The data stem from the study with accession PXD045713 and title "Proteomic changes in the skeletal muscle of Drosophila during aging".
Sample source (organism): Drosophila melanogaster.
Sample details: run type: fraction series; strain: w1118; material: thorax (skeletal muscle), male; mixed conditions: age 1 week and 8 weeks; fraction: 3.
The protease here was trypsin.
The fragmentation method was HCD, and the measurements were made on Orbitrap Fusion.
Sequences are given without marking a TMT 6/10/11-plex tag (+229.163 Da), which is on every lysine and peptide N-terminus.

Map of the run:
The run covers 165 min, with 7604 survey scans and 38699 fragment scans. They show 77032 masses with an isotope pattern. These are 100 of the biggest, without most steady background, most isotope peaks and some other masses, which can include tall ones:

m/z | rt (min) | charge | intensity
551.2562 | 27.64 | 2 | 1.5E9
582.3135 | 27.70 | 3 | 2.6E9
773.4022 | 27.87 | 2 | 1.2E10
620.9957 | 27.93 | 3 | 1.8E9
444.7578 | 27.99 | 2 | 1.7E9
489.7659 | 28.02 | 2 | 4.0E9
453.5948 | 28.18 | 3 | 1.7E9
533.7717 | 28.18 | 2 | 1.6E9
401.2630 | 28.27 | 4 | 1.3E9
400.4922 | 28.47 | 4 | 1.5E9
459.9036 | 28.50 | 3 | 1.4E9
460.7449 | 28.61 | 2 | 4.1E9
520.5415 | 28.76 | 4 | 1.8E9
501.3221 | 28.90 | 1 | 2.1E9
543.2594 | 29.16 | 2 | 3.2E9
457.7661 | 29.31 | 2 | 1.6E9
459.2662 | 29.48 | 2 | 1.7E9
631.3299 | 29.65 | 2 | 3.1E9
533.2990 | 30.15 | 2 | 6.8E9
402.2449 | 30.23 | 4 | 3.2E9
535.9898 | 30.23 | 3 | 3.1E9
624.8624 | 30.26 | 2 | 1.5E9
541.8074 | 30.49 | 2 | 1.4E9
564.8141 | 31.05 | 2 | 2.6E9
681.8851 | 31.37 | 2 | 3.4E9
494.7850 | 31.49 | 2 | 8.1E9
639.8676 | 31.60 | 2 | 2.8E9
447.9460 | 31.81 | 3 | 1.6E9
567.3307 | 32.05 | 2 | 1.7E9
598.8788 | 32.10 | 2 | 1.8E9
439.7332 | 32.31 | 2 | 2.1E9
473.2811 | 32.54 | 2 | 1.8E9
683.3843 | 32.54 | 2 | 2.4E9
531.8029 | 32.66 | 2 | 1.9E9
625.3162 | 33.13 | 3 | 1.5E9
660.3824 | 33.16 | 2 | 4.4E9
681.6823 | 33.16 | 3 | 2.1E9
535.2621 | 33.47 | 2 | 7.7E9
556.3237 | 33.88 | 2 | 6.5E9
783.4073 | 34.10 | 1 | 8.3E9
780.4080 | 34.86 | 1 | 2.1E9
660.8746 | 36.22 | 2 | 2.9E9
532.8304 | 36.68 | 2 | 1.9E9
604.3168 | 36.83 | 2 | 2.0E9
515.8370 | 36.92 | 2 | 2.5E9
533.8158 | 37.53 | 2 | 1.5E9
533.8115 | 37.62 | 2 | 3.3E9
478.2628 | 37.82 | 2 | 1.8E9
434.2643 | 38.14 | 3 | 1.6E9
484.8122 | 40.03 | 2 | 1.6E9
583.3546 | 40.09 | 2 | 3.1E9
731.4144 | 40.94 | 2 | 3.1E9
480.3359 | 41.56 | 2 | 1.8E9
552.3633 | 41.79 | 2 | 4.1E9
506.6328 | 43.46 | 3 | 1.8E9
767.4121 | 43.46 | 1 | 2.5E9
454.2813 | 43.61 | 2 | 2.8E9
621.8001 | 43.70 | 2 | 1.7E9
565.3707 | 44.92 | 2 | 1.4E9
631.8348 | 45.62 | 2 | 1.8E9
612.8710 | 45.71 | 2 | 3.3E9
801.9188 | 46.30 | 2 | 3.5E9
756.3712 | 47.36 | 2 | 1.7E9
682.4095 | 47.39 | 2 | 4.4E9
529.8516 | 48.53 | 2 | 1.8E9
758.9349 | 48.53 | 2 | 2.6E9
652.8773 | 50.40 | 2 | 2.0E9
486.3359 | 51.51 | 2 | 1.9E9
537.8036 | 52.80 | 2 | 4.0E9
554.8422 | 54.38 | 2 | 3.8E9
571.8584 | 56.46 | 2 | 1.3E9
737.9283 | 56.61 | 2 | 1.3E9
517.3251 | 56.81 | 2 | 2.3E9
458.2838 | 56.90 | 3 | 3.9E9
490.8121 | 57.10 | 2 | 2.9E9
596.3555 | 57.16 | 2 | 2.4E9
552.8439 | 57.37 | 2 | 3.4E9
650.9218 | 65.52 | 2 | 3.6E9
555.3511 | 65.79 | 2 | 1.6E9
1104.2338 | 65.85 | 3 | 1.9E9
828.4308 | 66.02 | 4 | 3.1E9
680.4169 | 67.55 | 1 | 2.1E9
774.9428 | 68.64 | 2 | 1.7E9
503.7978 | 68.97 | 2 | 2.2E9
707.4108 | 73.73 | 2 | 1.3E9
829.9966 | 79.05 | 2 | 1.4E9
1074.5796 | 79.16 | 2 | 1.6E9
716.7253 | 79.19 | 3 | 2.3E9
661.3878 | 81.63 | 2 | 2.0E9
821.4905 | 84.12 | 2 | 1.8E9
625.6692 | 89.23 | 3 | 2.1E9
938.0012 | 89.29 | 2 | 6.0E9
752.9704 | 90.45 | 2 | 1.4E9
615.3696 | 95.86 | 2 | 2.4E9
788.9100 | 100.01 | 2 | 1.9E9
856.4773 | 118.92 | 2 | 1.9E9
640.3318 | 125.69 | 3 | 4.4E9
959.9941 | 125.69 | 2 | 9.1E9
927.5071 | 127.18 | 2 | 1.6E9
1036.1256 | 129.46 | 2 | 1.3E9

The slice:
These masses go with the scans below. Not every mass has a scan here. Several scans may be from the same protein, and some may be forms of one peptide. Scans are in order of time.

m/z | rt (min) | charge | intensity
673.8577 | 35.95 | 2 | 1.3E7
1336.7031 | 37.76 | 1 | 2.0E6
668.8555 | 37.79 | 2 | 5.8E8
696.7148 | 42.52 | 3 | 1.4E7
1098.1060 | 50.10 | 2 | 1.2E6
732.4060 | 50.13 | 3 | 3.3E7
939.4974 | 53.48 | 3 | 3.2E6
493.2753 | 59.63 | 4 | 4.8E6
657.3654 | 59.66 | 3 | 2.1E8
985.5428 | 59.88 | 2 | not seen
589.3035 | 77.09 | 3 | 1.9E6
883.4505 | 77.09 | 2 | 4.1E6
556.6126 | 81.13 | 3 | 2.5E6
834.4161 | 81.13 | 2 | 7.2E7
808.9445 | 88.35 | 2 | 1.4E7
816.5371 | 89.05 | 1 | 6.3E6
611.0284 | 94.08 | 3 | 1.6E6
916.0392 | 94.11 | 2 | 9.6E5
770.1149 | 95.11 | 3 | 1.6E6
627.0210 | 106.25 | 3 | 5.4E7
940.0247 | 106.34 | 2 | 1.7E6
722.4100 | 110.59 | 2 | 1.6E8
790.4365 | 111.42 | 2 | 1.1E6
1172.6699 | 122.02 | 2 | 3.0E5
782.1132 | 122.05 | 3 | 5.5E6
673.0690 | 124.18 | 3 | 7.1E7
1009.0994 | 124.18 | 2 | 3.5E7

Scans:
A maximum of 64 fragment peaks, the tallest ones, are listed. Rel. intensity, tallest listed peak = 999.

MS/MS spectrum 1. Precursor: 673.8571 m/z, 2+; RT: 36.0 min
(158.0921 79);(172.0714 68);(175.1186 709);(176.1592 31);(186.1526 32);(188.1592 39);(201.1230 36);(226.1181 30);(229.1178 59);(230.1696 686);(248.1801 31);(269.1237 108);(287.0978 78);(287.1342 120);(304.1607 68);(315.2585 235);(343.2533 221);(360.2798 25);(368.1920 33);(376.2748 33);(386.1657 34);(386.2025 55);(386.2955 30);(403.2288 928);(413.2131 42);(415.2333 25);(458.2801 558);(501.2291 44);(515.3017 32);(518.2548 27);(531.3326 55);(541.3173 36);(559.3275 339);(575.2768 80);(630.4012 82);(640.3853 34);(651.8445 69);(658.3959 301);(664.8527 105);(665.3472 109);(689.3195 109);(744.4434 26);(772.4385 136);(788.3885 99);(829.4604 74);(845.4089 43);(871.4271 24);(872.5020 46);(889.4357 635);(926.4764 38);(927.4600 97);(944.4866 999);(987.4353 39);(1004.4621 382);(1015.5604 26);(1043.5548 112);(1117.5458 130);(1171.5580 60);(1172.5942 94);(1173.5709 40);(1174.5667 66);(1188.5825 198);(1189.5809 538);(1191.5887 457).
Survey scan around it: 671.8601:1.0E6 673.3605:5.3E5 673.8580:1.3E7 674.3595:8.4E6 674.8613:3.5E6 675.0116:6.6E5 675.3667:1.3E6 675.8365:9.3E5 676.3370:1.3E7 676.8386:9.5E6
First choice: IDTVNGDVER
Conf.: 99%
Explained peaks:
175.12 y1 +R
304.16 y2 +E
403.23 y3 +V
518.25 y4 +D
575.28 y5 +G
689.32 y6 +N
788.39 y7 +V
889.44 y8 +T
1004.46 y9 +D
343.25 b1 +I
458.28 b2 +D
559.33 b3 +T
658.40 b4 +V
772.44 b5 +N
829.46 b6 +G
944.49 b7 +D
1043.55 b8 +V
1172.59 b9 +E
158.09 y1-NH3
287.13 y2-NH3
386.20 y3-NH3
501.23 y4-NH3
871.43 y8-H2O
987.44 y9-NH3
541.32 b3-H2O
640.39 b4-H2O
926.48 b7-H2O
927.46 b7-NH3
315.26 a1
531.33 a3
630.40 a4
744.44 a5
1015.56 a8
664.85 precursor-H2O²⁺
665.35 precursor-NH3²⁺
172.07 int(NG)
201.12 int(TV)
229.12 int(VE)
287.10 int(NGD)
386.17 int(VNGD)
230.17 tag ion

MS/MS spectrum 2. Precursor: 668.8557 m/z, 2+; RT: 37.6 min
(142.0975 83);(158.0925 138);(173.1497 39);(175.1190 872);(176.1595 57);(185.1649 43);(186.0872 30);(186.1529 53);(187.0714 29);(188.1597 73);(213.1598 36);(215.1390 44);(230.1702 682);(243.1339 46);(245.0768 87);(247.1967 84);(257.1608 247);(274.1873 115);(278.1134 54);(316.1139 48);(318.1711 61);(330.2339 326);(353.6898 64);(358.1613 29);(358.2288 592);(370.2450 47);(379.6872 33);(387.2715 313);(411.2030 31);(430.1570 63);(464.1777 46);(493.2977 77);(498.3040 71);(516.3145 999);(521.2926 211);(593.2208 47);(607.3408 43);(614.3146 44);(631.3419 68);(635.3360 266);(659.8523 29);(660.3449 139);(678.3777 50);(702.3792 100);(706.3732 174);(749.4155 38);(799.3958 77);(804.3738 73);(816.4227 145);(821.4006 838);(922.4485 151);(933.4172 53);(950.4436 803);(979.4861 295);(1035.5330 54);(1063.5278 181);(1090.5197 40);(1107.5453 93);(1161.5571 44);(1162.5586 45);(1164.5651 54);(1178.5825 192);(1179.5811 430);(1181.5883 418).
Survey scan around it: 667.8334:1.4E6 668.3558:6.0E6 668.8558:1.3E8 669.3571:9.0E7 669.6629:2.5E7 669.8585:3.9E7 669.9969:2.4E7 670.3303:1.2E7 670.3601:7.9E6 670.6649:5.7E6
First choice: QYNADEIVR
Conf.: 99%
Explained peaks:
175.12 y1 +R
274.19 y2 +V
387.27 y3 +I
516.31 y4 +E
631.34 y5 +D
702.38 y6 +A
816.42 y7 +N
979.49 y8 +Y
358.23 b1 +Q
521.29 b2 +Y
635.34 b3 +N
706.37 b4 +A
821.40 b5 +D
950.44 b6 +E
1063.53 b7 +I
158.09 y1-NH3
257.16 y2-NH3
370.25 y3-NH3
498.30 y4-H2O
614.31 y5-NH3
799.40 y7-NH3
804.37 b5-NH3
933.42 b6-NH3
330.23 a1
493.30 a2
607.34 a3
678.38 a4
922.45 a6
1035.53 a7
659.85 precursor-H2O²⁺
660.34 precursor-NH3²⁺
185.16 int(IV-CO)
186.09 int(NA)
187.07 int(AD)
213.16 int(IV)
215.14 int(EI-CO)
243.13 int(EI)
245.08 int(DE)
278.11 int(YN)
316.11 int(ADE)
358.16 int(DEI)
430.16 int(NADE)
464.18 int(YNAD)
230.17 tag ion

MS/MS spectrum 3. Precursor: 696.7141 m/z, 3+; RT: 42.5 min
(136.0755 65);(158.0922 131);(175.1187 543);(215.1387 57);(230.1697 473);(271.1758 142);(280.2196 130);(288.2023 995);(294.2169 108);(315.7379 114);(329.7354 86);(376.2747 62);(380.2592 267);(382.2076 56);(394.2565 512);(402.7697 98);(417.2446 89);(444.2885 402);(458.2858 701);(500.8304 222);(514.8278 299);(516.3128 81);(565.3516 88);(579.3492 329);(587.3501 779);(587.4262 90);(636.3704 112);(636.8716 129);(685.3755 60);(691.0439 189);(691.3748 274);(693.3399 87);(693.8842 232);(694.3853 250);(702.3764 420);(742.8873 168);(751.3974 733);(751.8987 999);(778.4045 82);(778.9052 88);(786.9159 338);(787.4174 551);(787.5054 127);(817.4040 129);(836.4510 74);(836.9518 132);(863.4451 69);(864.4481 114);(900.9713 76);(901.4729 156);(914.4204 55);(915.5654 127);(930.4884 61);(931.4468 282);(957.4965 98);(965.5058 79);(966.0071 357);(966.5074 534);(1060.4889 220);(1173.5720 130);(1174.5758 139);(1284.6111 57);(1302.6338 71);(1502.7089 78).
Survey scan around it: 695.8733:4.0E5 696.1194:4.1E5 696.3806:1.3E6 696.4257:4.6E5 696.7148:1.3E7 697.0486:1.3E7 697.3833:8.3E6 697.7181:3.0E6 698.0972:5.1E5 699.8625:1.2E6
First choice: KAEQLENDDAVEIR
Conf.: 99%
Explained peaks:
175.12 y1 +R
288.20 y2 +I
417.24 y3 +E
516.31 y4 +V
587.35 y5 +A
702.38 y6 +D
817.40 y7 +D
931.45 y8 +N
1060.49 y9 +E
1173.57 y10 +L
587.43 b1 +K
294.22 b1²⁺
329.74 b2²⁺ +A
787.51 b3 +E
394.26 b3²⁺
915.57 b4 +Q
458.29 b4²⁺
514.83 b5²⁺ +L
579.35 b6²⁺ +E
636.37 b7²⁺ +N
693.88 b8²⁺ +D
751.40 b9²⁺ +D
786.92 b10²⁺ +A
836.45 b11²⁺ +V
900.97 b12²⁺ +E
158.09 y1-NH3
271.18 y2-NH3
914.42 y8-NH3
1284.61 y11-NH3
685.38 b8-NH3²⁺
742.89 b9-NH3²⁺
778.40 b10-NH3²⁺
691.04 precursor-NH3³⁺
230.17 tag ion
636.87 b7²⁺ M+1
691.37 precursor-NH3³⁺ M+1
694.39 b8²⁺ M+1
751.90 b9²⁺ M+1
778.91 b10-NH3²⁺ M+1
787.42 b10²⁺ M+1
836.95 b11²⁺ M+1
901.47 b12²⁺ M+1
1174.58 y10 M+1

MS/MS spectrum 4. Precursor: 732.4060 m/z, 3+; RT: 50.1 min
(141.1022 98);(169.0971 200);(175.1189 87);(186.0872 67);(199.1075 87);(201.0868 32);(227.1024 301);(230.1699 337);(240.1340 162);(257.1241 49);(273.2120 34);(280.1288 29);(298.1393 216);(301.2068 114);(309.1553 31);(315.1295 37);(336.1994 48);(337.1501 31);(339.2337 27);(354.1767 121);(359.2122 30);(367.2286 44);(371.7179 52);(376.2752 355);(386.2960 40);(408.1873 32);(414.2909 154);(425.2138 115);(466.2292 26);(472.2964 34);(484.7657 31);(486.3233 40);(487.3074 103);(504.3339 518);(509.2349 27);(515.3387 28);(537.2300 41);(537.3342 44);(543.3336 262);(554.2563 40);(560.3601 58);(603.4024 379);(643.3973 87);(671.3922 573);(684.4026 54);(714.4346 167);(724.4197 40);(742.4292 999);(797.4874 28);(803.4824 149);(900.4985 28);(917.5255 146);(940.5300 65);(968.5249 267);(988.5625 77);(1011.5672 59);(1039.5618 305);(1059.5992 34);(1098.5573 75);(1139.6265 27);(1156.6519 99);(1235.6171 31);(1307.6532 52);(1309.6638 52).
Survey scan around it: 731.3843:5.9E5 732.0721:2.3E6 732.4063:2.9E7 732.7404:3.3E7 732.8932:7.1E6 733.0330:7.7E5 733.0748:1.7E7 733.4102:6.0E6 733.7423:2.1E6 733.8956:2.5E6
First choice: AIEQAPEAPAANAEVQK
Conf.: 99%
Explained peaks:
376.28 y1 +K
504.33 y2 +Q
603.40 y3 +V
803.48 y5 +AE
917.53 y6 +N
988.56 y7 +A
1059.60 y8 +A
1156.65 y9 +P
301.21 b1 +A
414.29 b2 +I
543.33 b3 +E
671.39 b4 +Q
742.43 b5 +A
968.52 b7 +PE
1039.56 b8 +A
486.32 y2-H2O
487.31 y2-NH3
714.43 y4-H2O
900.50 y6-NH3
1139.63 y9-NH3
724.42 b5-H2O
273.21 a1
386.30 a2
515.34 a3
643.40 a4
940.53 a7
1011.57 a8
141.10 int(AP-CO)
169.10 int(AP)
186.09 int(AN)
199.11 int(PE-CO)
201.09 int(EA)
227.10 int(PE)
240.13 int(APA)
257.12 int(AAN)
280.13 int(APE-H2O)
298.14 int(APE)
315.13 int(NAE)
354.18 int(PAAN)
425.21 int(PAANA)
466.23 int(PEAPA)
554.26 int(PAANAE)
230.17 tag ion

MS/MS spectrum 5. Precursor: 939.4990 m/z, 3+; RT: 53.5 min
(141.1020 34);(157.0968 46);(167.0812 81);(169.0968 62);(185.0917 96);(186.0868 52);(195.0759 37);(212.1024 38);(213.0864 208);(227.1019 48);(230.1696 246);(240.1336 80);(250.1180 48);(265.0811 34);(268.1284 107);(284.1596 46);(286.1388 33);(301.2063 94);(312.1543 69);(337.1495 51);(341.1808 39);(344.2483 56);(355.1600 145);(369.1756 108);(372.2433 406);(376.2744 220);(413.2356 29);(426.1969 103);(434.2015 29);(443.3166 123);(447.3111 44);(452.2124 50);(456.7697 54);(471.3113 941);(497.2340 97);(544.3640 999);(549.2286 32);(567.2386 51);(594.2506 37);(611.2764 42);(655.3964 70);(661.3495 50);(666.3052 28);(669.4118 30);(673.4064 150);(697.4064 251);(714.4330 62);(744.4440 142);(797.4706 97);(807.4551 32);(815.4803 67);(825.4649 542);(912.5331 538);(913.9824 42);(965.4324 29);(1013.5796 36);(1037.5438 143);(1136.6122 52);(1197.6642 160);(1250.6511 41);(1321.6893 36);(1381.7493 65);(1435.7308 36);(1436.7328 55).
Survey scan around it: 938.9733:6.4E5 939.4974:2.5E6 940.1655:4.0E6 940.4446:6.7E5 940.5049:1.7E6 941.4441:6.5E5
First choice: AAVPEQPDVNANPSPSTPAAEPAK
Conf.: 99%
Explained peaks:
376.27 y1 +K
447.31 y2 +A
544.36 y3 +P
673.41 y4 +E
744.44 y5 +A
815.48 y6 +A
912.53 y7 +P
456.77 y7²⁺
1013.58 y8 +T
1197.66 y10 +PS
1381.75 y12 +PS
301.21 b1 +A
372.24 b2 +A
471.31 b3 +V
697.41 b5 +PE
825.46 b6 +Q
1037.54 b8 +PD
1136.61 b9 +V
1250.65 b10 +N
1321.69 b11 +A
1435.73 b12 +N
655.40 y4-H2O
797.47 y6-H2O
807.46 b6-H2O
344.25 a2
443.32 a3
669.41 a5
141.10 int(PA-CO)
157.10 int(PS-CO)
167.08 int(PS-H2O)
169.10 int(PA)
185.09 int(PS)
186.09 int(NA)
212.10 int(NP)
213.09 int(PD)
227.10 int(PE)
240.13 int(PAA)
268.13 int(PST-H2O)
286.14 int(PST)
312.15 int(PDV)
337.15 int(PEQ-H2O)
341.18 int(TPAA)
355.16 int(PEQ)
369.18 int(PSPS)
426.20 int(PDVN)
452.21 int(PEQP)
497.23 int(PDVNA)
567.24 int(PEQPD)
611.28 int(PDVNAN)
666.31 int(PEQPDV)
230.17 tag ion
1436.73 b12 M+1

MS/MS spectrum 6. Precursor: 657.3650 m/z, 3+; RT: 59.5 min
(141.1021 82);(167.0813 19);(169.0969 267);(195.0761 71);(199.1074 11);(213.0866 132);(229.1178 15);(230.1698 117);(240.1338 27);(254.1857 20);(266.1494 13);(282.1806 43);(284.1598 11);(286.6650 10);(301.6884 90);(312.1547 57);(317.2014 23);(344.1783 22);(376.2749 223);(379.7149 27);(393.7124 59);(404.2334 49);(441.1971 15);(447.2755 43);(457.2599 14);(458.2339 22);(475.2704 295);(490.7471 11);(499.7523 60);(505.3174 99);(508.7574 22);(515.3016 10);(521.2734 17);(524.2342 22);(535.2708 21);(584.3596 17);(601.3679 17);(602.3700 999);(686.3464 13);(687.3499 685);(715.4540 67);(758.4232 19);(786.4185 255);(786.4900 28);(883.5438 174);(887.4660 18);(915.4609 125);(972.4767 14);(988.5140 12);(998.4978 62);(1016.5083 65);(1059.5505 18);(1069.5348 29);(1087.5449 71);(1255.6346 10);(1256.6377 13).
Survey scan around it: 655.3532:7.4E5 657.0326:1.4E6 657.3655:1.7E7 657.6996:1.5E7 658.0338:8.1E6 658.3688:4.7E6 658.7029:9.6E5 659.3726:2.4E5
First choice: SSAPDVETAPAIPEK
Conf.: 99%
Explained peaks:
376.27 y1 +K
505.32 y2 +E
602.37 y3 +P
301.69 y3²⁺
715.45 y4 +I
786.49 y5 +A
883.54 y6 +P
317.20 b1 +S
404.23 b2 +S
475.27 b3 +A
687.35 b5 +PD
786.42 b6 +V
915.46 b7 +E
1016.51 b8 +T
1087.54 b9 +A
1255.63 b11 +PA
584.36 y3-H2O
457.26 b3-H2O
998.50 b8-H2O
1069.53 b9-H2O
447.28 a3
758.42 a6
887.47 a7
988.51 a8
1059.55 a9
141.10 int(AP-CO)
169.10 int(AP)
213.09 int(PD)
229.12 int(VE)
240.13 int(APA)
282.18 int(PAI)
312.15 int(PDV)
441.20 int(PDVE)
230.17 tag ion
1256.64 b11 M+1

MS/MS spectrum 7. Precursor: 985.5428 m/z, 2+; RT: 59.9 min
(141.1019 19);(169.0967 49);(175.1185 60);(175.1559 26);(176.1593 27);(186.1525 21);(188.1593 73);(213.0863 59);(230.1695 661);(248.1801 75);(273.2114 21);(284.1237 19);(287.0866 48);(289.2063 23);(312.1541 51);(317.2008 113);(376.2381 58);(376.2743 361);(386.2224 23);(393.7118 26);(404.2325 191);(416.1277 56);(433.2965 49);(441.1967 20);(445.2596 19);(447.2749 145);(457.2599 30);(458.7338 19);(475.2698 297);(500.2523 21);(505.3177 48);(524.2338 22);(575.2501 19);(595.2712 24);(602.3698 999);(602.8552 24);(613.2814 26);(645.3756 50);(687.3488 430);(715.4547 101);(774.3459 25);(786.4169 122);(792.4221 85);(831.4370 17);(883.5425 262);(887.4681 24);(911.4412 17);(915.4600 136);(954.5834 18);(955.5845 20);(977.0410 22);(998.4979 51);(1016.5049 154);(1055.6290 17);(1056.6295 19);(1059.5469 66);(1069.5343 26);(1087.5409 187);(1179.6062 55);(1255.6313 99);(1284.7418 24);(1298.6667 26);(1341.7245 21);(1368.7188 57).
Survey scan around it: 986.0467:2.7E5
Same neutral mass as scan 6, at another charge and at about the same time. Recurring here: scan 6's b8, b9, b11, y1, y2, y3, y4 and y6.
First choice: SSAPDVETAPAIPEK
Conf.: 99%
Explained peaks:
376.27 y1 +K
505.32 y2 +E
602.37 y3 +P
715.45 y4 +I
883.54 y6 +PA
954.58 y7 +A
1055.63 y8 +T
317.20 b1 +S
404.23 b2 +S
475.27 b3 +A
687.35 b5 +PD
786.42 b6 +V
915.46 b7 +E
1016.50 b8 +T
1087.54 b9 +A
1255.63 b11 +PA
1368.72 b12 +I
386.22 b2-H2O
457.26 b3-H2O
998.50 b8-H2O
1069.53 b9-H2O
289.21 a1
376.24 a2
447.27 a3
887.47 a7
1059.55 a9
141.10 int(AP-CO)
169.10 int(AP)
213.09 int(PD)
284.12 int(APD)
312.15 int(PDV)
441.20 int(PDVE)
613.28 int(PDVETA)
230.17 tag ion
955.58 y7 M+1
1056.63 y8 M+1

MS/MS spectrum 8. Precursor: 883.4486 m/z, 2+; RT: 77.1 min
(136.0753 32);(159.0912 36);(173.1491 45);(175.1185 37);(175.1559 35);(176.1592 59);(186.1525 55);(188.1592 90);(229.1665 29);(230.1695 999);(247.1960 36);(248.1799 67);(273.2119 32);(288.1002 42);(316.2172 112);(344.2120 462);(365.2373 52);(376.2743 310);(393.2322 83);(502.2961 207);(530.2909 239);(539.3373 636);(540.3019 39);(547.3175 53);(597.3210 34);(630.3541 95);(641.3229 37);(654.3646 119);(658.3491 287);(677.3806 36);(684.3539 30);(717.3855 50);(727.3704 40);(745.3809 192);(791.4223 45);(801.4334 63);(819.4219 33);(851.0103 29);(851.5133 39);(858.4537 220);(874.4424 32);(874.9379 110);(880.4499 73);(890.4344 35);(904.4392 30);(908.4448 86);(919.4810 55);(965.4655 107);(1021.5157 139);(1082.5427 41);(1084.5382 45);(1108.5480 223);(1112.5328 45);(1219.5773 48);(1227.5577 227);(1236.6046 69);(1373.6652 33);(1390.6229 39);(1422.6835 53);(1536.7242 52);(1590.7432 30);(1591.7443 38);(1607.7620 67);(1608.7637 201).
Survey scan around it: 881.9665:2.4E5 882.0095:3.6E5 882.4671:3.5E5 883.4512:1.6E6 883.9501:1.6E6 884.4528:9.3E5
First choice: NWQSYGFDYK
Conf.: 99%
Explained peaks:
376.27 y1 +K
539.34 y2 +Y
654.36 y3 +D
801.43 y4 +F
858.45 y5 +G
1021.52 y6 +Y
1108.55 y7 +S
1236.60 y8 +Q
1422.68 y9 +W
344.21 b1 +N
530.29 b2 +W
658.35 b3 +Q
745.38 b4 +S
908.44 b5 +Y
965.47 b6 +G
1112.53 b7 +F
1227.56 b8 +D
1390.62 b9 +Y
1219.58 y8-NH3
641.32 b3-NH3
727.37 b4-H2O
890.43 b5-H2O
316.22 a1
502.30 a2
630.35 a3
717.39 a4
880.45 a5
1084.54 a7
874.44 precursor-H2O²⁺
874.94 precursor-NH3²⁺
136.08 immonium Y
159.09 immonium W
230.17 tag ion

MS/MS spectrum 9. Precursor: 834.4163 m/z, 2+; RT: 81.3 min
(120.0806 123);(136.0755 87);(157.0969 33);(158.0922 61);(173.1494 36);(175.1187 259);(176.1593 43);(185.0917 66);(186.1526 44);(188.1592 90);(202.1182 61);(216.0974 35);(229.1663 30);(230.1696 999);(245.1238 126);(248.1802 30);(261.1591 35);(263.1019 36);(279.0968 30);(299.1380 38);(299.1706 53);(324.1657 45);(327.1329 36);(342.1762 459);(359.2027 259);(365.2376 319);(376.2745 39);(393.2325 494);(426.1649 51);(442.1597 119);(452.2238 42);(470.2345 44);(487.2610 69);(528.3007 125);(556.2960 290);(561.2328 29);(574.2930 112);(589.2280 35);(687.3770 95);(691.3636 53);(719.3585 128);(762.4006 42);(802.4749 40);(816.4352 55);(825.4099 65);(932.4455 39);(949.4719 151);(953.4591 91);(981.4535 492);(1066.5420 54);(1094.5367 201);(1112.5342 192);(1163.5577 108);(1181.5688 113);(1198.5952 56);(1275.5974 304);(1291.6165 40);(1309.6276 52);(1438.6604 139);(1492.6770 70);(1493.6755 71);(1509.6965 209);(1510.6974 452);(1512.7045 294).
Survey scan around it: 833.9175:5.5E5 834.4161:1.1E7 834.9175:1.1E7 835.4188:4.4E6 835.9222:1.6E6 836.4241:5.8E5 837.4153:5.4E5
First choice: YYYDFLSQPSR
Conf.: 99%
Explained peaks:
175.12 y1 +R
359.20 y3 +PS
487.26 y4 +Q
574.29 y5 +S
687.38 y6 +L
949.47 y8 +DF
1112.53 y9 +Y
1275.60 y10 +Y
393.23 b1 +Y
556.30 b2 +Y
719.36 b3 +Y
981.45 b5 +DF
1094.54 b6 +L
1181.57 b7 +S
1309.63 b8 +Q
158.09 y1-NH3
245.12 y2-NH3
342.18 y3-NH3
470.23 y4-NH3
816.44 y7-H2O
932.45 y8-NH3
1163.56 b7-H2O
1291.62 b8-H2O
365.24 a1
528.30 a2
691.36 a3
953.46 a5
1066.54 a6
825.41 precursor-H2O²⁺
157.10 int(PS-CO)
185.09 int(PS)
216.10 int(SQ)
261.16 int(FL)
263.10 int(DF)
279.10 int(YD)
299.14 int(YY-CO)
327.13 int(YY)
426.16 int(YDF)
442.16 int(YYD)
589.23 int(YYDF)
120.08 immonium F
136.08 immonium Y
230.17 tag ion

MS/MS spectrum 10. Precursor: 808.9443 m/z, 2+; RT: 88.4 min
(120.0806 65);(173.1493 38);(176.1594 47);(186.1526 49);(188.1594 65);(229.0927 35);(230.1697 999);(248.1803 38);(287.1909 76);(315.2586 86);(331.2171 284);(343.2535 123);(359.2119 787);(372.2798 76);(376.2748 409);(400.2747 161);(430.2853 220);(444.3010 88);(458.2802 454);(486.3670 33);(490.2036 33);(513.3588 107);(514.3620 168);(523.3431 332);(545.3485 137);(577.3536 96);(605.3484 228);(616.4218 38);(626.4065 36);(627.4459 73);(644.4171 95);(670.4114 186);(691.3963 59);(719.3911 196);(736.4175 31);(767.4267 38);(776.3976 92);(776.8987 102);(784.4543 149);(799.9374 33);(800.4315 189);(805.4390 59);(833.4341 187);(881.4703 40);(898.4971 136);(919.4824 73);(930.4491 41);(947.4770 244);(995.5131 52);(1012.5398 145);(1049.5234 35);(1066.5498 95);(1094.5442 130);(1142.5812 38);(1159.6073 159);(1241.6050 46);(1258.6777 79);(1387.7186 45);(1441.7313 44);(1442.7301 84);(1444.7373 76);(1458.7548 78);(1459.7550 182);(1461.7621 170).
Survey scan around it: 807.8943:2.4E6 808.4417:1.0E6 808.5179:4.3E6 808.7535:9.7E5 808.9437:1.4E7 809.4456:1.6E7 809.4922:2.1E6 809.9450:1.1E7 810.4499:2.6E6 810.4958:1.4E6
First choice: EVFNNNFFK
Conf.: 99%
Explained peaks:
376.27 y1 +K
523.34 y2 +F
670.41 y3 +F
784.45 y4 +N
898.50 y5 +N
1012.54 y6 +N
1159.61 y7 +F
1258.68 y8 +V
359.21 b1 +E
458.28 b2 +V
605.35 b3 +F
719.39 b4 +N
833.43 b5 +N
947.48 b6 +N
1094.54 b7 +F
1241.61 b8 +F
767.43 y4-NH3
881.47 y5-NH3
995.51 y6-NH3
1142.58 y7-NH3
930.45 b6-NH3
331.22 a1
430.29 a2
577.35 a3
691.40 a4
805.44 a5
919.48 a6
1066.55 a7
799.94 precursor-H2O²⁺
800.43 precursor-NH3²⁺
229.09 int(NN)
490.20 int(FNNN)
120.08 immonium F
230.17 tag ion

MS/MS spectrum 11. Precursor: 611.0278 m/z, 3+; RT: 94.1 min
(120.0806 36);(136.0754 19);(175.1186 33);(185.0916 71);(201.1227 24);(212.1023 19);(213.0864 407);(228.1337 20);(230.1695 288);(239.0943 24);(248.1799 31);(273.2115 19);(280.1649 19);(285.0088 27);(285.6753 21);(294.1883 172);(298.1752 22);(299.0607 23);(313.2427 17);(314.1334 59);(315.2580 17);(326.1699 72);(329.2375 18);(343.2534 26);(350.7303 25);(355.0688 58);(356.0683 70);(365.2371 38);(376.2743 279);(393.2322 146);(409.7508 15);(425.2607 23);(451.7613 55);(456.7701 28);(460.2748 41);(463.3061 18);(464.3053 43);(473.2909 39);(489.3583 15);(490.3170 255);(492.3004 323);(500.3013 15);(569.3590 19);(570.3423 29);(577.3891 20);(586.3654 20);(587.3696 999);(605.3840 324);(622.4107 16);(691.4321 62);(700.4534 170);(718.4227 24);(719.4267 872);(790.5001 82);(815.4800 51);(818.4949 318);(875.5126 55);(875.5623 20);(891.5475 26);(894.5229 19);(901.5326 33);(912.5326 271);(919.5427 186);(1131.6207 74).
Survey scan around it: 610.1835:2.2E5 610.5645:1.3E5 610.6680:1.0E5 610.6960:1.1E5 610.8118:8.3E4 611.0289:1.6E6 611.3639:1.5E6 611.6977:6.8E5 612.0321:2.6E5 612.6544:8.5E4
First choice: YVLNVTPDLPNK
Conf.: 99%
Explained peaks:
376.27 y1 +K
490.32 y2 +N
587.37 y3 +P
294.19 y3²⁺
700.45 y4 +L
350.73 y4²⁺
815.48 y5 +D
912.53 y6 +P
456.77 y6²⁺
393.23 b1 +Y
492.30 b2 +V
605.38 b3 +L
719.43 b4 +N
818.49 b5 +V
919.54 b6 +T
1131.62 b8 +PD
473.29 y2-NH3
569.36 y3-H2O
570.34 y3-NH3
285.68 y3-NH3²⁺
894.52 y6-H2O
901.53 b6-H2O
365.24 a1
464.31 a2
577.39 a3
691.43 a4
790.50 a5
891.55 a6
185.09 int(PD-CO)
201.12 int(VT)
212.10 int(PN)
213.09 int(PD)
228.13 int(LN)
280.16 int(VTP-H2O)
298.18 int(VTP)
314.13 int(TPD)
326.17 int(PDL)
136.08 immonium Y
230.17 tag ion

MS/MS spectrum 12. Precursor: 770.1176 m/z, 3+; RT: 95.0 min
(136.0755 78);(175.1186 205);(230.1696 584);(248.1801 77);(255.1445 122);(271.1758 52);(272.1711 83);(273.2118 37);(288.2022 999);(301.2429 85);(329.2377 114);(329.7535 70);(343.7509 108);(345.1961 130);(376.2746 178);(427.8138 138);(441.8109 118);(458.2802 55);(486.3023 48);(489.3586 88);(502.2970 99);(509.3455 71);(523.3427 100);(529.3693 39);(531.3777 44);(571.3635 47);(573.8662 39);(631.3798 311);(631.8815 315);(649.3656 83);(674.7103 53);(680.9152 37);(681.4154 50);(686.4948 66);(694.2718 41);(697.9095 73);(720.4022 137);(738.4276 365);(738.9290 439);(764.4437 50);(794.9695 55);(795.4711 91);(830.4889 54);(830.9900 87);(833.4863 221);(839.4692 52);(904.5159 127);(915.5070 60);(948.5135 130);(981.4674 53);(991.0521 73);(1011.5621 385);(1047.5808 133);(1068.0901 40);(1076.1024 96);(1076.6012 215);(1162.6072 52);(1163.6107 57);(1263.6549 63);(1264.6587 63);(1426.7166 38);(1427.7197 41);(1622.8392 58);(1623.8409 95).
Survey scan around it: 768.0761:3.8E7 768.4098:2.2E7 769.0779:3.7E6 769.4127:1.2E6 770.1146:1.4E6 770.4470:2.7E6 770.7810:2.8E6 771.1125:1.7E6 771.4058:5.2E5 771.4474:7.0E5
First choice: VKPVYTDVDIAYTLPR
Conf.: 99%
Explained peaks:
175.12 y1 +R
272.17 y2 +P
486.30 y4 +TL
649.37 y5 +Y
720.40 y6 +A
833.49 y7 +I
948.51 y8 +D
1047.58 y9 +V
1162.61 y10 +D
1263.65 y11 +T
1426.72 y12 +Y
1622.84 y14 +PV
329.24 b1 +V
686.49 b2 +K
343.75 b2²⁺
441.81 b4²⁺ +PV
523.34 b5²⁺ +Y
573.87 b6²⁺ +T
631.38 b7²⁺ +D
680.92 b8²⁺ +V
738.43 b9²⁺ +D
794.97 b10²⁺ +I
830.49 b11²⁺ +A
255.14 y2-NH3
301.24 a1
764.44 precursor-NH3³⁺
136.08 immonium Y
230.17 tag ion
631.88 b7²⁺ M+1
681.42 b8²⁺ M+1
738.93 b9²⁺ M+1
795.47 b10²⁺ M+1
830.99 b11²⁺ M+1
1163.61 y10 M+1
1264.66 y11 M+1
1427.72 y12 M+1
1623.84 y14 M+1

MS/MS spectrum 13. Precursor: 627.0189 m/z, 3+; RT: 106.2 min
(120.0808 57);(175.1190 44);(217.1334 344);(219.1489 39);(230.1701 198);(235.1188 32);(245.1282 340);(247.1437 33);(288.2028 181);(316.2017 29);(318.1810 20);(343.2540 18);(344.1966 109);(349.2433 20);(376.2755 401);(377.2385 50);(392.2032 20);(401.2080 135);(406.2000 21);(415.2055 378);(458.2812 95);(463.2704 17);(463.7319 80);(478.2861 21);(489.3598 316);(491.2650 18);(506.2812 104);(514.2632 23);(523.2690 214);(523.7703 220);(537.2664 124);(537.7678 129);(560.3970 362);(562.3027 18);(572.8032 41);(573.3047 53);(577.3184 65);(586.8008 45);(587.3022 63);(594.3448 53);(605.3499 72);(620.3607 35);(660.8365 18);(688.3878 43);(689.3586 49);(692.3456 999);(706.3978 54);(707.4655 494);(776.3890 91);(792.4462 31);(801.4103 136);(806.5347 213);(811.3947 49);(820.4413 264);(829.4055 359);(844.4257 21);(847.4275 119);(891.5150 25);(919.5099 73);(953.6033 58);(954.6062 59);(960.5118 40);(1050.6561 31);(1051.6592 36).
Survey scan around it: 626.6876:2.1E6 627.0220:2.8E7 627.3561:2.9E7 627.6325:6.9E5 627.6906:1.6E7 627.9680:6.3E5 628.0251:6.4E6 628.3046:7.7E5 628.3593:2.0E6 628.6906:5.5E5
First choice: FEADHPFVFAIK
Conf.: 99%
Explained peaks:
376.28 y1 +K
489.36 y2 +I
560.40 y3 +A
707.47 y4 +F
806.53 y5 +V
953.60 y6 +F
1050.66 y7 +P
377.24 b1 +F
506.28 b2 +E
577.32 b3 +A
692.35 b4 +D
829.41 b5 +H
415.21 b5²⁺
463.73 b6²⁺ +P
537.27 b7²⁺ +F
586.80 b8²⁺ +V
811.39 b5-H2O
406.20 b5-H2O²⁺
349.24 a1
478.29 a2
801.41 a5
217.13 int(PF-CO)
219.15 int(FV-CO)
235.12 int(HP)
245.13 int(PF)
247.14 int(FV)
318.18 int(VFA)
344.20 int(PFV)
491.27 int(PFVF)
562.30 int(PFVFA)
120.08 immonium F
230.17 tag ion
537.77 b7²⁺ M+1
587.30 b8²⁺ M+1
954.61 y6 M+1
1051.66 y7 M+1
Likely co-fragmented peptide: IDFTNVLASGTQDIR, 3+, precursor 627.01. Ions: y1 175.12, y2 288.20, b2 458.28, b3 605.35, y6 689.36, b4 706.40, y7 776.39, b5 820.44, y8 847.43, b6 919.51, y9 960.51

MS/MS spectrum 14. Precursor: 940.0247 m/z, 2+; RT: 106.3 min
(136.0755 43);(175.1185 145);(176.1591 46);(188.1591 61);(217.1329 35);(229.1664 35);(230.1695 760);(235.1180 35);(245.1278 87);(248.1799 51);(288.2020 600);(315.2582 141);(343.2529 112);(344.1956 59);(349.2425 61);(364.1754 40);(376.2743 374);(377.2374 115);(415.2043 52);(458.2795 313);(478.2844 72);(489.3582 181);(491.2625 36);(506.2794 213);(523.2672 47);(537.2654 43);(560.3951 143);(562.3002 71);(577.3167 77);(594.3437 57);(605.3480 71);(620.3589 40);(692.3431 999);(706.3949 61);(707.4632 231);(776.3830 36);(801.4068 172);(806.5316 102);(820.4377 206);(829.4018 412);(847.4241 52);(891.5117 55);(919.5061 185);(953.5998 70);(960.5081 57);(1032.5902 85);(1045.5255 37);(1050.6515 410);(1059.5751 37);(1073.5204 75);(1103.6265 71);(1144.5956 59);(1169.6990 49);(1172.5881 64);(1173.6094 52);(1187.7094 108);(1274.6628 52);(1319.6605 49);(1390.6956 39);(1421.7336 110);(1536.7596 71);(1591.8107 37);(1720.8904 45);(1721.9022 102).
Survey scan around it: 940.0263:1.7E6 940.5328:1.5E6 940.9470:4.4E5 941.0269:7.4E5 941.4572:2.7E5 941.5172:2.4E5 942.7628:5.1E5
Same neutral mass as scan 13, at another charge and at about the same time. The peaks in common include that scan's b7²⁺, y1, y2, y3, y4, y5, y6 and y7.
First choice: FEADHPFVFAIK
Conf.: 99%
Explained peaks:
376.27 y1 +K
489.36 y2 +I
560.40 y3 +A
707.46 y4 +F
806.53 y5 +V
953.60 y6 +F
1050.65 y7 +P
1187.71 y8 +H
377.24 b1 +F
506.28 b2 +E
577.32 b3 +A
692.34 b4 +D
829.40 b5 +H
1073.52 b7 +PF
537.27 b7²⁺
1172.59 b8 +V
1319.66 b9 +F
1390.70 b10 +A
349.24 a1
478.28 a2
801.41 a5
1045.53 a7
1144.60 a8
217.13 int(PF-CO)
235.12 int(HP)
245.13 int(PF)
344.20 int(PFV)
491.26 int(PFVF)
562.30 int(PFVFA)
230.17 tag ion
Likely co-fragmented peptide: IDFTNVLASGTQDIR, 2+, precursor 940.01. Ions: y1 175.12, y2 288.20, b2 458.28, b3 605.35, b4 706.39, y7 776.38, b5 820.44, y8 847.42, b6 919.51, y9 960.51, b7 1032.59, y10 1059.58, b8 1103.63, y12 1274.66, y13 1421.73, y14 1536.76, b13 1591.81

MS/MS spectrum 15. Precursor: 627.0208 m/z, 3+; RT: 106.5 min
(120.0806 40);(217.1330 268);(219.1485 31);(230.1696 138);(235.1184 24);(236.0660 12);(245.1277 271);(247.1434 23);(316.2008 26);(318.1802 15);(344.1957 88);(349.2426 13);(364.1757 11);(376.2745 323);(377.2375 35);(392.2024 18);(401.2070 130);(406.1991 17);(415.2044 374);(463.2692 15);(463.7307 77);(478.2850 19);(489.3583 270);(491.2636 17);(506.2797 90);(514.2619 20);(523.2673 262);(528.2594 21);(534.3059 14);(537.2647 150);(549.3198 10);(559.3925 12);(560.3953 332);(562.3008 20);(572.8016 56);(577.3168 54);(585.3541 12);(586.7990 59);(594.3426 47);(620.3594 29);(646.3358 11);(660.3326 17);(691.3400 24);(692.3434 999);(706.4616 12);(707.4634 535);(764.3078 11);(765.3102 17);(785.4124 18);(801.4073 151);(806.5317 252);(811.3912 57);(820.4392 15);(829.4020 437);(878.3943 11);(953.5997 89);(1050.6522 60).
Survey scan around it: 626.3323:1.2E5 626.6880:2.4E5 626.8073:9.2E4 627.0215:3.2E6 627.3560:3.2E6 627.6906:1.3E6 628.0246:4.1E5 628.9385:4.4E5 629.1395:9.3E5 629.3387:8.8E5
The same precursor as scan 13 and at about the same time. The peaks in common include scan 13's b8²⁺, y1, y2, y3, y4, y5, y6 and y7.
First choice: FEADHPFVFAIK
Conf.: 99%
Explained peaks:
376.27 y1 +K
489.36 y2 +I
560.40 y3 +A
707.46 y4 +F
806.53 y5 +V
953.60 y6 +F
1050.65 y7 +P
377.24 b1 +F
506.28 b2 +E
577.32 b3 +A
692.34 b4 +D
829.40 b5 +H
415.20 b5²⁺
463.73 b6²⁺ +P
537.26 b7²⁺ +F
586.80 b8²⁺ +V
660.33 b9²⁺ +F
811.39 b5-H2O
406.20 b5-H2O²⁺
528.26 b7-H2O²⁺
349.24 a1
478.29 a2
549.32 a3
801.41 a5
217.13 int(PF-CO)
219.15 int(FV-CO)
235.12 int(HP)
245.13 int(PF)
247.14 int(FV)
318.18 int(VFA)
344.20 int(PFV)
491.26 int(PFVF)
562.30 int(PFVFA)
120.08 immonium F
230.17 tag ion

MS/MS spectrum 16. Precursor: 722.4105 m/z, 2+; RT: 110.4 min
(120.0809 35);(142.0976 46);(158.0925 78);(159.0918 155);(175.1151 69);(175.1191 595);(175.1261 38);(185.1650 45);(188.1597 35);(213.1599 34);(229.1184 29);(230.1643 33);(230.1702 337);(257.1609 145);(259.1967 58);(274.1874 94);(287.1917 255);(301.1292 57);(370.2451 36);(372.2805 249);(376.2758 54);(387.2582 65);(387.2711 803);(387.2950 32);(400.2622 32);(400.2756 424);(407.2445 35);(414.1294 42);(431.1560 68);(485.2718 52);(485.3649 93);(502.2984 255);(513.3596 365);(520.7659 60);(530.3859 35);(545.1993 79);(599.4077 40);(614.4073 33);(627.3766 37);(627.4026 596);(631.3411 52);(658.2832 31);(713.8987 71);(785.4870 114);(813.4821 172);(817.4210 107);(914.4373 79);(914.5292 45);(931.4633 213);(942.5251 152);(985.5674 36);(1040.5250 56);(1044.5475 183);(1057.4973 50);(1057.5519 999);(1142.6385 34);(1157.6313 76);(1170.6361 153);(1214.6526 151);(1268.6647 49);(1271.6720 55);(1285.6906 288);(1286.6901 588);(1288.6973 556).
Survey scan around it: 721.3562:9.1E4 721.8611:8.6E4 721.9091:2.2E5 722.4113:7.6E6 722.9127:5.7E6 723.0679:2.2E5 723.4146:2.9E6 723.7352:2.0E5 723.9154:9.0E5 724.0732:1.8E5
First choice: GLINWEDIVR
Conf.: 99%
Explained peaks:
175.12 y1 +R
274.19 y2 +V
387.27 y3 +I
502.30 y4 +D
631.34 y5 +E
817.42 y6 +W
931.46 y7 +N
1044.55 y8 +I
1157.63 y9 +L
287.19 b1 +G
400.28 b2 +L
513.36 b3 +I
627.40 b4 +N
813.48 b5 +W
942.53 b6 +E
1057.55 b7 +D
1170.64 b8 +I
158.09 y1-NH3
257.16 y2-NH3
370.25 y3-NH3
485.27 y4-NH3
914.44 y7-NH3
1040.53 b7-NH3
259.20 a1
372.28 a2
485.36 a3
599.41 a4
785.49 a5
914.53 a6
1142.64 a8
713.90 precursor-NH3²⁺
185.17 int(IV-CO)
213.16 int(IV)
229.12 int(DI)
301.13 int(NW)
431.16 int(WED)
545.20 int(NWED)
159.09 immonium W
230.17 tag ion

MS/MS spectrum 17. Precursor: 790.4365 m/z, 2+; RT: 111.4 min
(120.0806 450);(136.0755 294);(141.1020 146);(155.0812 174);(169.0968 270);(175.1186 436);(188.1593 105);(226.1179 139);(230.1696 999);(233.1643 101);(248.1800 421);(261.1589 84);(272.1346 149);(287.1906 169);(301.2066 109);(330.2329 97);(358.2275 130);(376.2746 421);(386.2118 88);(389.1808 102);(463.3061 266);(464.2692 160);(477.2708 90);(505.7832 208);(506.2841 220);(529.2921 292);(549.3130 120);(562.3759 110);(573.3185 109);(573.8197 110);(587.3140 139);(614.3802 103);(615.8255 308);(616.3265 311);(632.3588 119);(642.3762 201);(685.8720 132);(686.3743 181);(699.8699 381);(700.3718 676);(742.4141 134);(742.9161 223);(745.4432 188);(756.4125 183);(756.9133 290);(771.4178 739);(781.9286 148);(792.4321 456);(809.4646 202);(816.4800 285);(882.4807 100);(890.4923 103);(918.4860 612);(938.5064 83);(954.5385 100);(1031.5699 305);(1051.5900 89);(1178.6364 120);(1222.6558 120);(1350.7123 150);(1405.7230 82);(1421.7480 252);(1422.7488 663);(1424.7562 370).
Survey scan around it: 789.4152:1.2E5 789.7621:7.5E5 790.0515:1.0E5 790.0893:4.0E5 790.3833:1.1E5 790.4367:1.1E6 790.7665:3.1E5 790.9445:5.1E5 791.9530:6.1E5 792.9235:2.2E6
First choice: GAGNLEFIFLNR
Conf.: 90%
Explained peaks:
175.12 y1 +R
549.31 y4 +FLN
809.46 y6 +FI
938.51 y7 +E
1051.59 y8 +L
1222.66 y10 +GN
287.19 b1 +G
358.23 b2 +A
529.29 b4 +GN
642.38 b5 +L
771.42 b6 +E
918.49 b7 +F
1031.57 b8 +I
1178.64 b9 +F
272.13 y2-NH3
792.43 y6-NH3
330.23 a2
614.38 a5
890.49 a7
781.93 precursor-NH3²⁺
120.08 immonium F
230.17 tag ion

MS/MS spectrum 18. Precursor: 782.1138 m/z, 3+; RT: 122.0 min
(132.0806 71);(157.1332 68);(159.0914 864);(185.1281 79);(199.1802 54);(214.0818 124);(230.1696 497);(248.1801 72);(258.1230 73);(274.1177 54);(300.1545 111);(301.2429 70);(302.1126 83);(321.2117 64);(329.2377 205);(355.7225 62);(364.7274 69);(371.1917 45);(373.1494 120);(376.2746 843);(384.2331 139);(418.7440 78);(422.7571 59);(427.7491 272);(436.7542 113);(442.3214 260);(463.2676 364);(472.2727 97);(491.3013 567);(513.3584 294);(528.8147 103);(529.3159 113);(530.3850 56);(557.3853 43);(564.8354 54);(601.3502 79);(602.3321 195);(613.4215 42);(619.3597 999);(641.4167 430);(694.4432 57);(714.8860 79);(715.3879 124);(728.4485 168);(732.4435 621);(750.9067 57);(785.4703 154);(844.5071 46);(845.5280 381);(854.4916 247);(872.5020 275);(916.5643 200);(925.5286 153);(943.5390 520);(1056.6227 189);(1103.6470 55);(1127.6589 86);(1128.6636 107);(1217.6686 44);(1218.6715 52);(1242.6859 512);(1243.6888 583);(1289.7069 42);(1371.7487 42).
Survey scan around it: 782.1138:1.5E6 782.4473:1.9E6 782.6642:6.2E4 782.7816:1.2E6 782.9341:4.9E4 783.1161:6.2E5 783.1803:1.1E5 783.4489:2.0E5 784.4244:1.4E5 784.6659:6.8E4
First choice: VIAQSGSALADWALIQDK
Conf.: 99%
Explained peaks:
376.27 y1 +K
491.30 y2 +D
619.36 y3 +Q
732.44 y4 +I
845.53 y5 +L
916.56 y6 +A
1217.67 y8 +DW
329.24 b1 +V
442.32 b2 +I
513.36 b3 +A
641.42 b4 +Q
728.45 b5 +S
785.47 b6 +G
872.50 b7 +S
943.54 b8 +A
1056.62 b9 +L
1127.66 b10 +A
1242.69 b11 +D
601.35 y3-H2O
602.33 y3-NH3
854.49 b7-H2O
925.53 b8-H2O
301.24 a1
613.42 a4
844.51 a7
157.13 int(IA-CO)
185.13 int(IA)
258.12 int(WA)
274.12 int(DW-CO)
300.15 int(LAD)
302.11 int(DW)
371.19 int(ALAD)
373.15 int(ADW)
159.09 immonium W
230.17 tag ion
1128.66 b10 M+1
1218.67 y8 M+1
1243.69 b11 M+1

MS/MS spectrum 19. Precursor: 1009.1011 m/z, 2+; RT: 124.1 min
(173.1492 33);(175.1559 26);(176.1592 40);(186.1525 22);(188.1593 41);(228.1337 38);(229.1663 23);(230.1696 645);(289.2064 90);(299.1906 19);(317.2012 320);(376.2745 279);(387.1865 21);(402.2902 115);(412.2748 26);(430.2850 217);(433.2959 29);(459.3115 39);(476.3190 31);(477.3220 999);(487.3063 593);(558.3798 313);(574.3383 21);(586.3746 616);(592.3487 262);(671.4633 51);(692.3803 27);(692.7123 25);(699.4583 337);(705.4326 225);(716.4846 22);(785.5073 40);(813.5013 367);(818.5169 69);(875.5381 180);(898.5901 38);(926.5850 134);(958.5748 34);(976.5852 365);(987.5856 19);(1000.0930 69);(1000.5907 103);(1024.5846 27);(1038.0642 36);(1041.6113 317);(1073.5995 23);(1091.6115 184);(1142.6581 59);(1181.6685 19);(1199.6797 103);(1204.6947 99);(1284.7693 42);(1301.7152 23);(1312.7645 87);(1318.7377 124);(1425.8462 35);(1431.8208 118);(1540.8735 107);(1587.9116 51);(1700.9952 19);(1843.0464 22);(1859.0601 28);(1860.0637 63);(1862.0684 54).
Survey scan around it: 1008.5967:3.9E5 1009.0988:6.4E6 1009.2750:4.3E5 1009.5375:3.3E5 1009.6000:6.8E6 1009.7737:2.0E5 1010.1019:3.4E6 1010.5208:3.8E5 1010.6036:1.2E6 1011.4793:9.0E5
First choice: SLGVLNLDTGLLDTK
Conf.: 99%
Explained peaks:
376.27 y1 +K
477.32 y2 +T
592.35 y3 +D
705.43 y4 +L
818.52 y5 +L
875.54 y6 +G
976.59 y7 +T
1091.61 y8 +D
1204.69 y9 +L
1318.74 y10 +N
1431.82 y11 +L
1587.91 y13 +GV
1701.00 y14 +L
317.20 b1 +S
430.29 b2 +L
487.31 b3 +G
586.37 b4 +V
699.46 b5 +L
813.50 b6 +N
926.59 b7 +L
1041.61 b8 +D
1142.66 b9 +T
1199.68 b10 +G
1312.76 b11 +L
1425.85 b12 +L
1540.87 b13 +D
574.34 y3-H2O
958.57 y7-H2O
1073.60 y8-H2O
1301.72 y10-NH3
412.27 b2-H2O
1024.58 b8-NH3
1181.67 b10-H2O
289.21 a1
402.29 a2
459.31 a3
558.38 a4
671.46 a5
785.51 a6
898.59 a7
1284.77 a11
1000.09 precursor-H2O²⁺
1000.59 precursor-NH3²⁺
228.13 int(LN)
387.19 int(LDTG)
230.17 tag ion

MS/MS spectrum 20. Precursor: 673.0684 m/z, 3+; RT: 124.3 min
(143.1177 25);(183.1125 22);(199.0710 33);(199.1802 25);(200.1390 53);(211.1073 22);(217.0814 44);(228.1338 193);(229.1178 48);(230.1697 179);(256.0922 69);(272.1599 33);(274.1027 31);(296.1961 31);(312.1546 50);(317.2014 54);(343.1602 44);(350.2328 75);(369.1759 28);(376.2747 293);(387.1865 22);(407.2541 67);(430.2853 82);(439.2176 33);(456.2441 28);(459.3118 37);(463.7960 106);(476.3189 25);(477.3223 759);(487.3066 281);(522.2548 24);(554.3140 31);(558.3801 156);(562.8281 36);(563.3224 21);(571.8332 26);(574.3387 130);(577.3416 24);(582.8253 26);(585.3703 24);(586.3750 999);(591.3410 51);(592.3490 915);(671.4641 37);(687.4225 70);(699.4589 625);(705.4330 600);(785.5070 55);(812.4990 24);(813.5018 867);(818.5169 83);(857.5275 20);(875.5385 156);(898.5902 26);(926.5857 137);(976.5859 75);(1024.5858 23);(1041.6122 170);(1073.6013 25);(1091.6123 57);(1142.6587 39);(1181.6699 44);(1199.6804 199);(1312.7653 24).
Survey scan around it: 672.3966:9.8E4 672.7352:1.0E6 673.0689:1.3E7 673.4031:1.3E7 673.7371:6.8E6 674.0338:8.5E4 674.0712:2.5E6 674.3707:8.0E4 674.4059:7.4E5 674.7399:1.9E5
Same neutral mass as scan 19, in a different charge state and at about the same time. Recurring here: scan 19's y1, y2, y3, y4, y5, y6, y7 and y8.
First choice: SLGVLNLDTGLLDTK
Conf.: 99%
Explained peaks:
376.27 y1 +K
477.32 y2 +T
592.35 y3 +D
705.43 y4 +L
818.52 y5 +L
875.54 y6 +G
976.59 y7 +T
1091.61 y8 +D
317.20 b1 +S
430.29 b2 +L
487.31 b3 +G
586.38 b4 +V
699.46 b5 +L
813.50 b6 +N
926.59 b7 +L
1041.61 b8 +D
1142.66 b9 +T
1199.68 b10 +G
1312.77 b11 +L
574.34 y3-H2O
687.42 y4-H2O
857.53 y6-H2O
1073.60 y8-H2O
1024.59 b8-NH3
1181.67 b10-H2O
459.31 a3
558.38 a4
671.46 a5
785.51 a6
898.59 a7
199.07 int(DT-H2O)
200.14 int(LN-CO)
217.08 int(DT)
228.13 int(LN)
229.12 int(LD)
256.09 int(DTG-H2O)
272.16 int(TGL)
274.10 int(DTG)
343.16 int(NLD)
387.19 int(LDTG)
456.24 int(LNLD)
230.17 tag ion

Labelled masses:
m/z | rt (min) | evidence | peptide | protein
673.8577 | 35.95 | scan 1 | IDTVNGDVER | cora
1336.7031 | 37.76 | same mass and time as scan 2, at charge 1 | QYNADEIVR | Prm
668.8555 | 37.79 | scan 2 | QYNADEIVR | Prm
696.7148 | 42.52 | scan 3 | KAEQLENDDAVEIR | tud
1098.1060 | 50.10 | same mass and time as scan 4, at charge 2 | AIEQAPEAPAANAEVQK | bnb
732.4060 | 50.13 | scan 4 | AIEQAPEAPAANAEVQK | bnb
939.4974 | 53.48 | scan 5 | AAVPEQPDVNANPSPSTPAAEPAK | bnb
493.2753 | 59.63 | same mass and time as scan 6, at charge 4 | SSAPDVETAPAIPEK | bnb
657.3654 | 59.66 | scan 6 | SSAPDVETAPAIPEK | bnb
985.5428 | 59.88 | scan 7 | SSAPDVETAPAIPEK | bnb
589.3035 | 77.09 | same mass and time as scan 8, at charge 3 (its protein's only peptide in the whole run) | NWQSYGFDYK | NP15.6 (rests on one peptide)
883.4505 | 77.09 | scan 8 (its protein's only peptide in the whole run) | NWQSYGFDYK | NP15.6 (rests on one peptide)
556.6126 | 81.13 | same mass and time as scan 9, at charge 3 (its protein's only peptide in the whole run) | YYYDFLSQPSR | GstT1 (rests on one peptide)
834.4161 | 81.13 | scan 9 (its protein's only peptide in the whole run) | YYYDFLSQPSR | GstT1 (rests on one peptide)
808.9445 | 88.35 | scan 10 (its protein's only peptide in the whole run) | EVFNNNFFK | Top1 (rests on one peptide)
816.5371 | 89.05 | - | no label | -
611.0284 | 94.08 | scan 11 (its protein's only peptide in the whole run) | YVLNVTPDLPNK | Mkp3 (rests on one peptide)
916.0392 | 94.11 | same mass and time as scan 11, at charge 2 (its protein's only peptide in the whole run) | YVLNVTPDLPNK | Mkp3 (rests on one peptide)
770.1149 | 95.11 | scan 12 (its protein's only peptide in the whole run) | VKPVYTDVDIAYTLPR | Ork1 (rests on one peptide)
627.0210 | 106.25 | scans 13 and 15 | FEADHPFVFAIK | Spn43Ab
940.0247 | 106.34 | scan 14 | FEADHPFVFAIK | Spn43Ab
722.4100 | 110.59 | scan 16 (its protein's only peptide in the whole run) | GLINWEDIVR | Galk (rests on one peptide)
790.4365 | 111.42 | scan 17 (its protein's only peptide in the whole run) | GAGNLEFIFLNR | cDIP (rests on one peptide)
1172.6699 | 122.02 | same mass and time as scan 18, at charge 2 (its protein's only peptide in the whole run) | VIAQSGSALADWALIQDK | Gli (rests on one peptide)
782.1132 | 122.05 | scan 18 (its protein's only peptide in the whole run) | VIAQSGSALADWALIQDK | Gli (rests on one peptide)
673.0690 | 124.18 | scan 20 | SLGVLNLDTGLLDTK | cora
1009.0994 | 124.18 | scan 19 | SLGVLNLDTGLLDTK | cora

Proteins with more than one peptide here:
- Scans 1, 19 and 20: 2 peptides of Protein 4.1 homolog (cora, Q9V8R9). These scans cover residues 905-929 of its 1698 residues.
- Scans 4, 5, 6 and 7: 3 peptides of Protein bangles and beads (bnb, P29746). These scans cover residues 70-93, 102-116 and 159-175 of its 442 residues.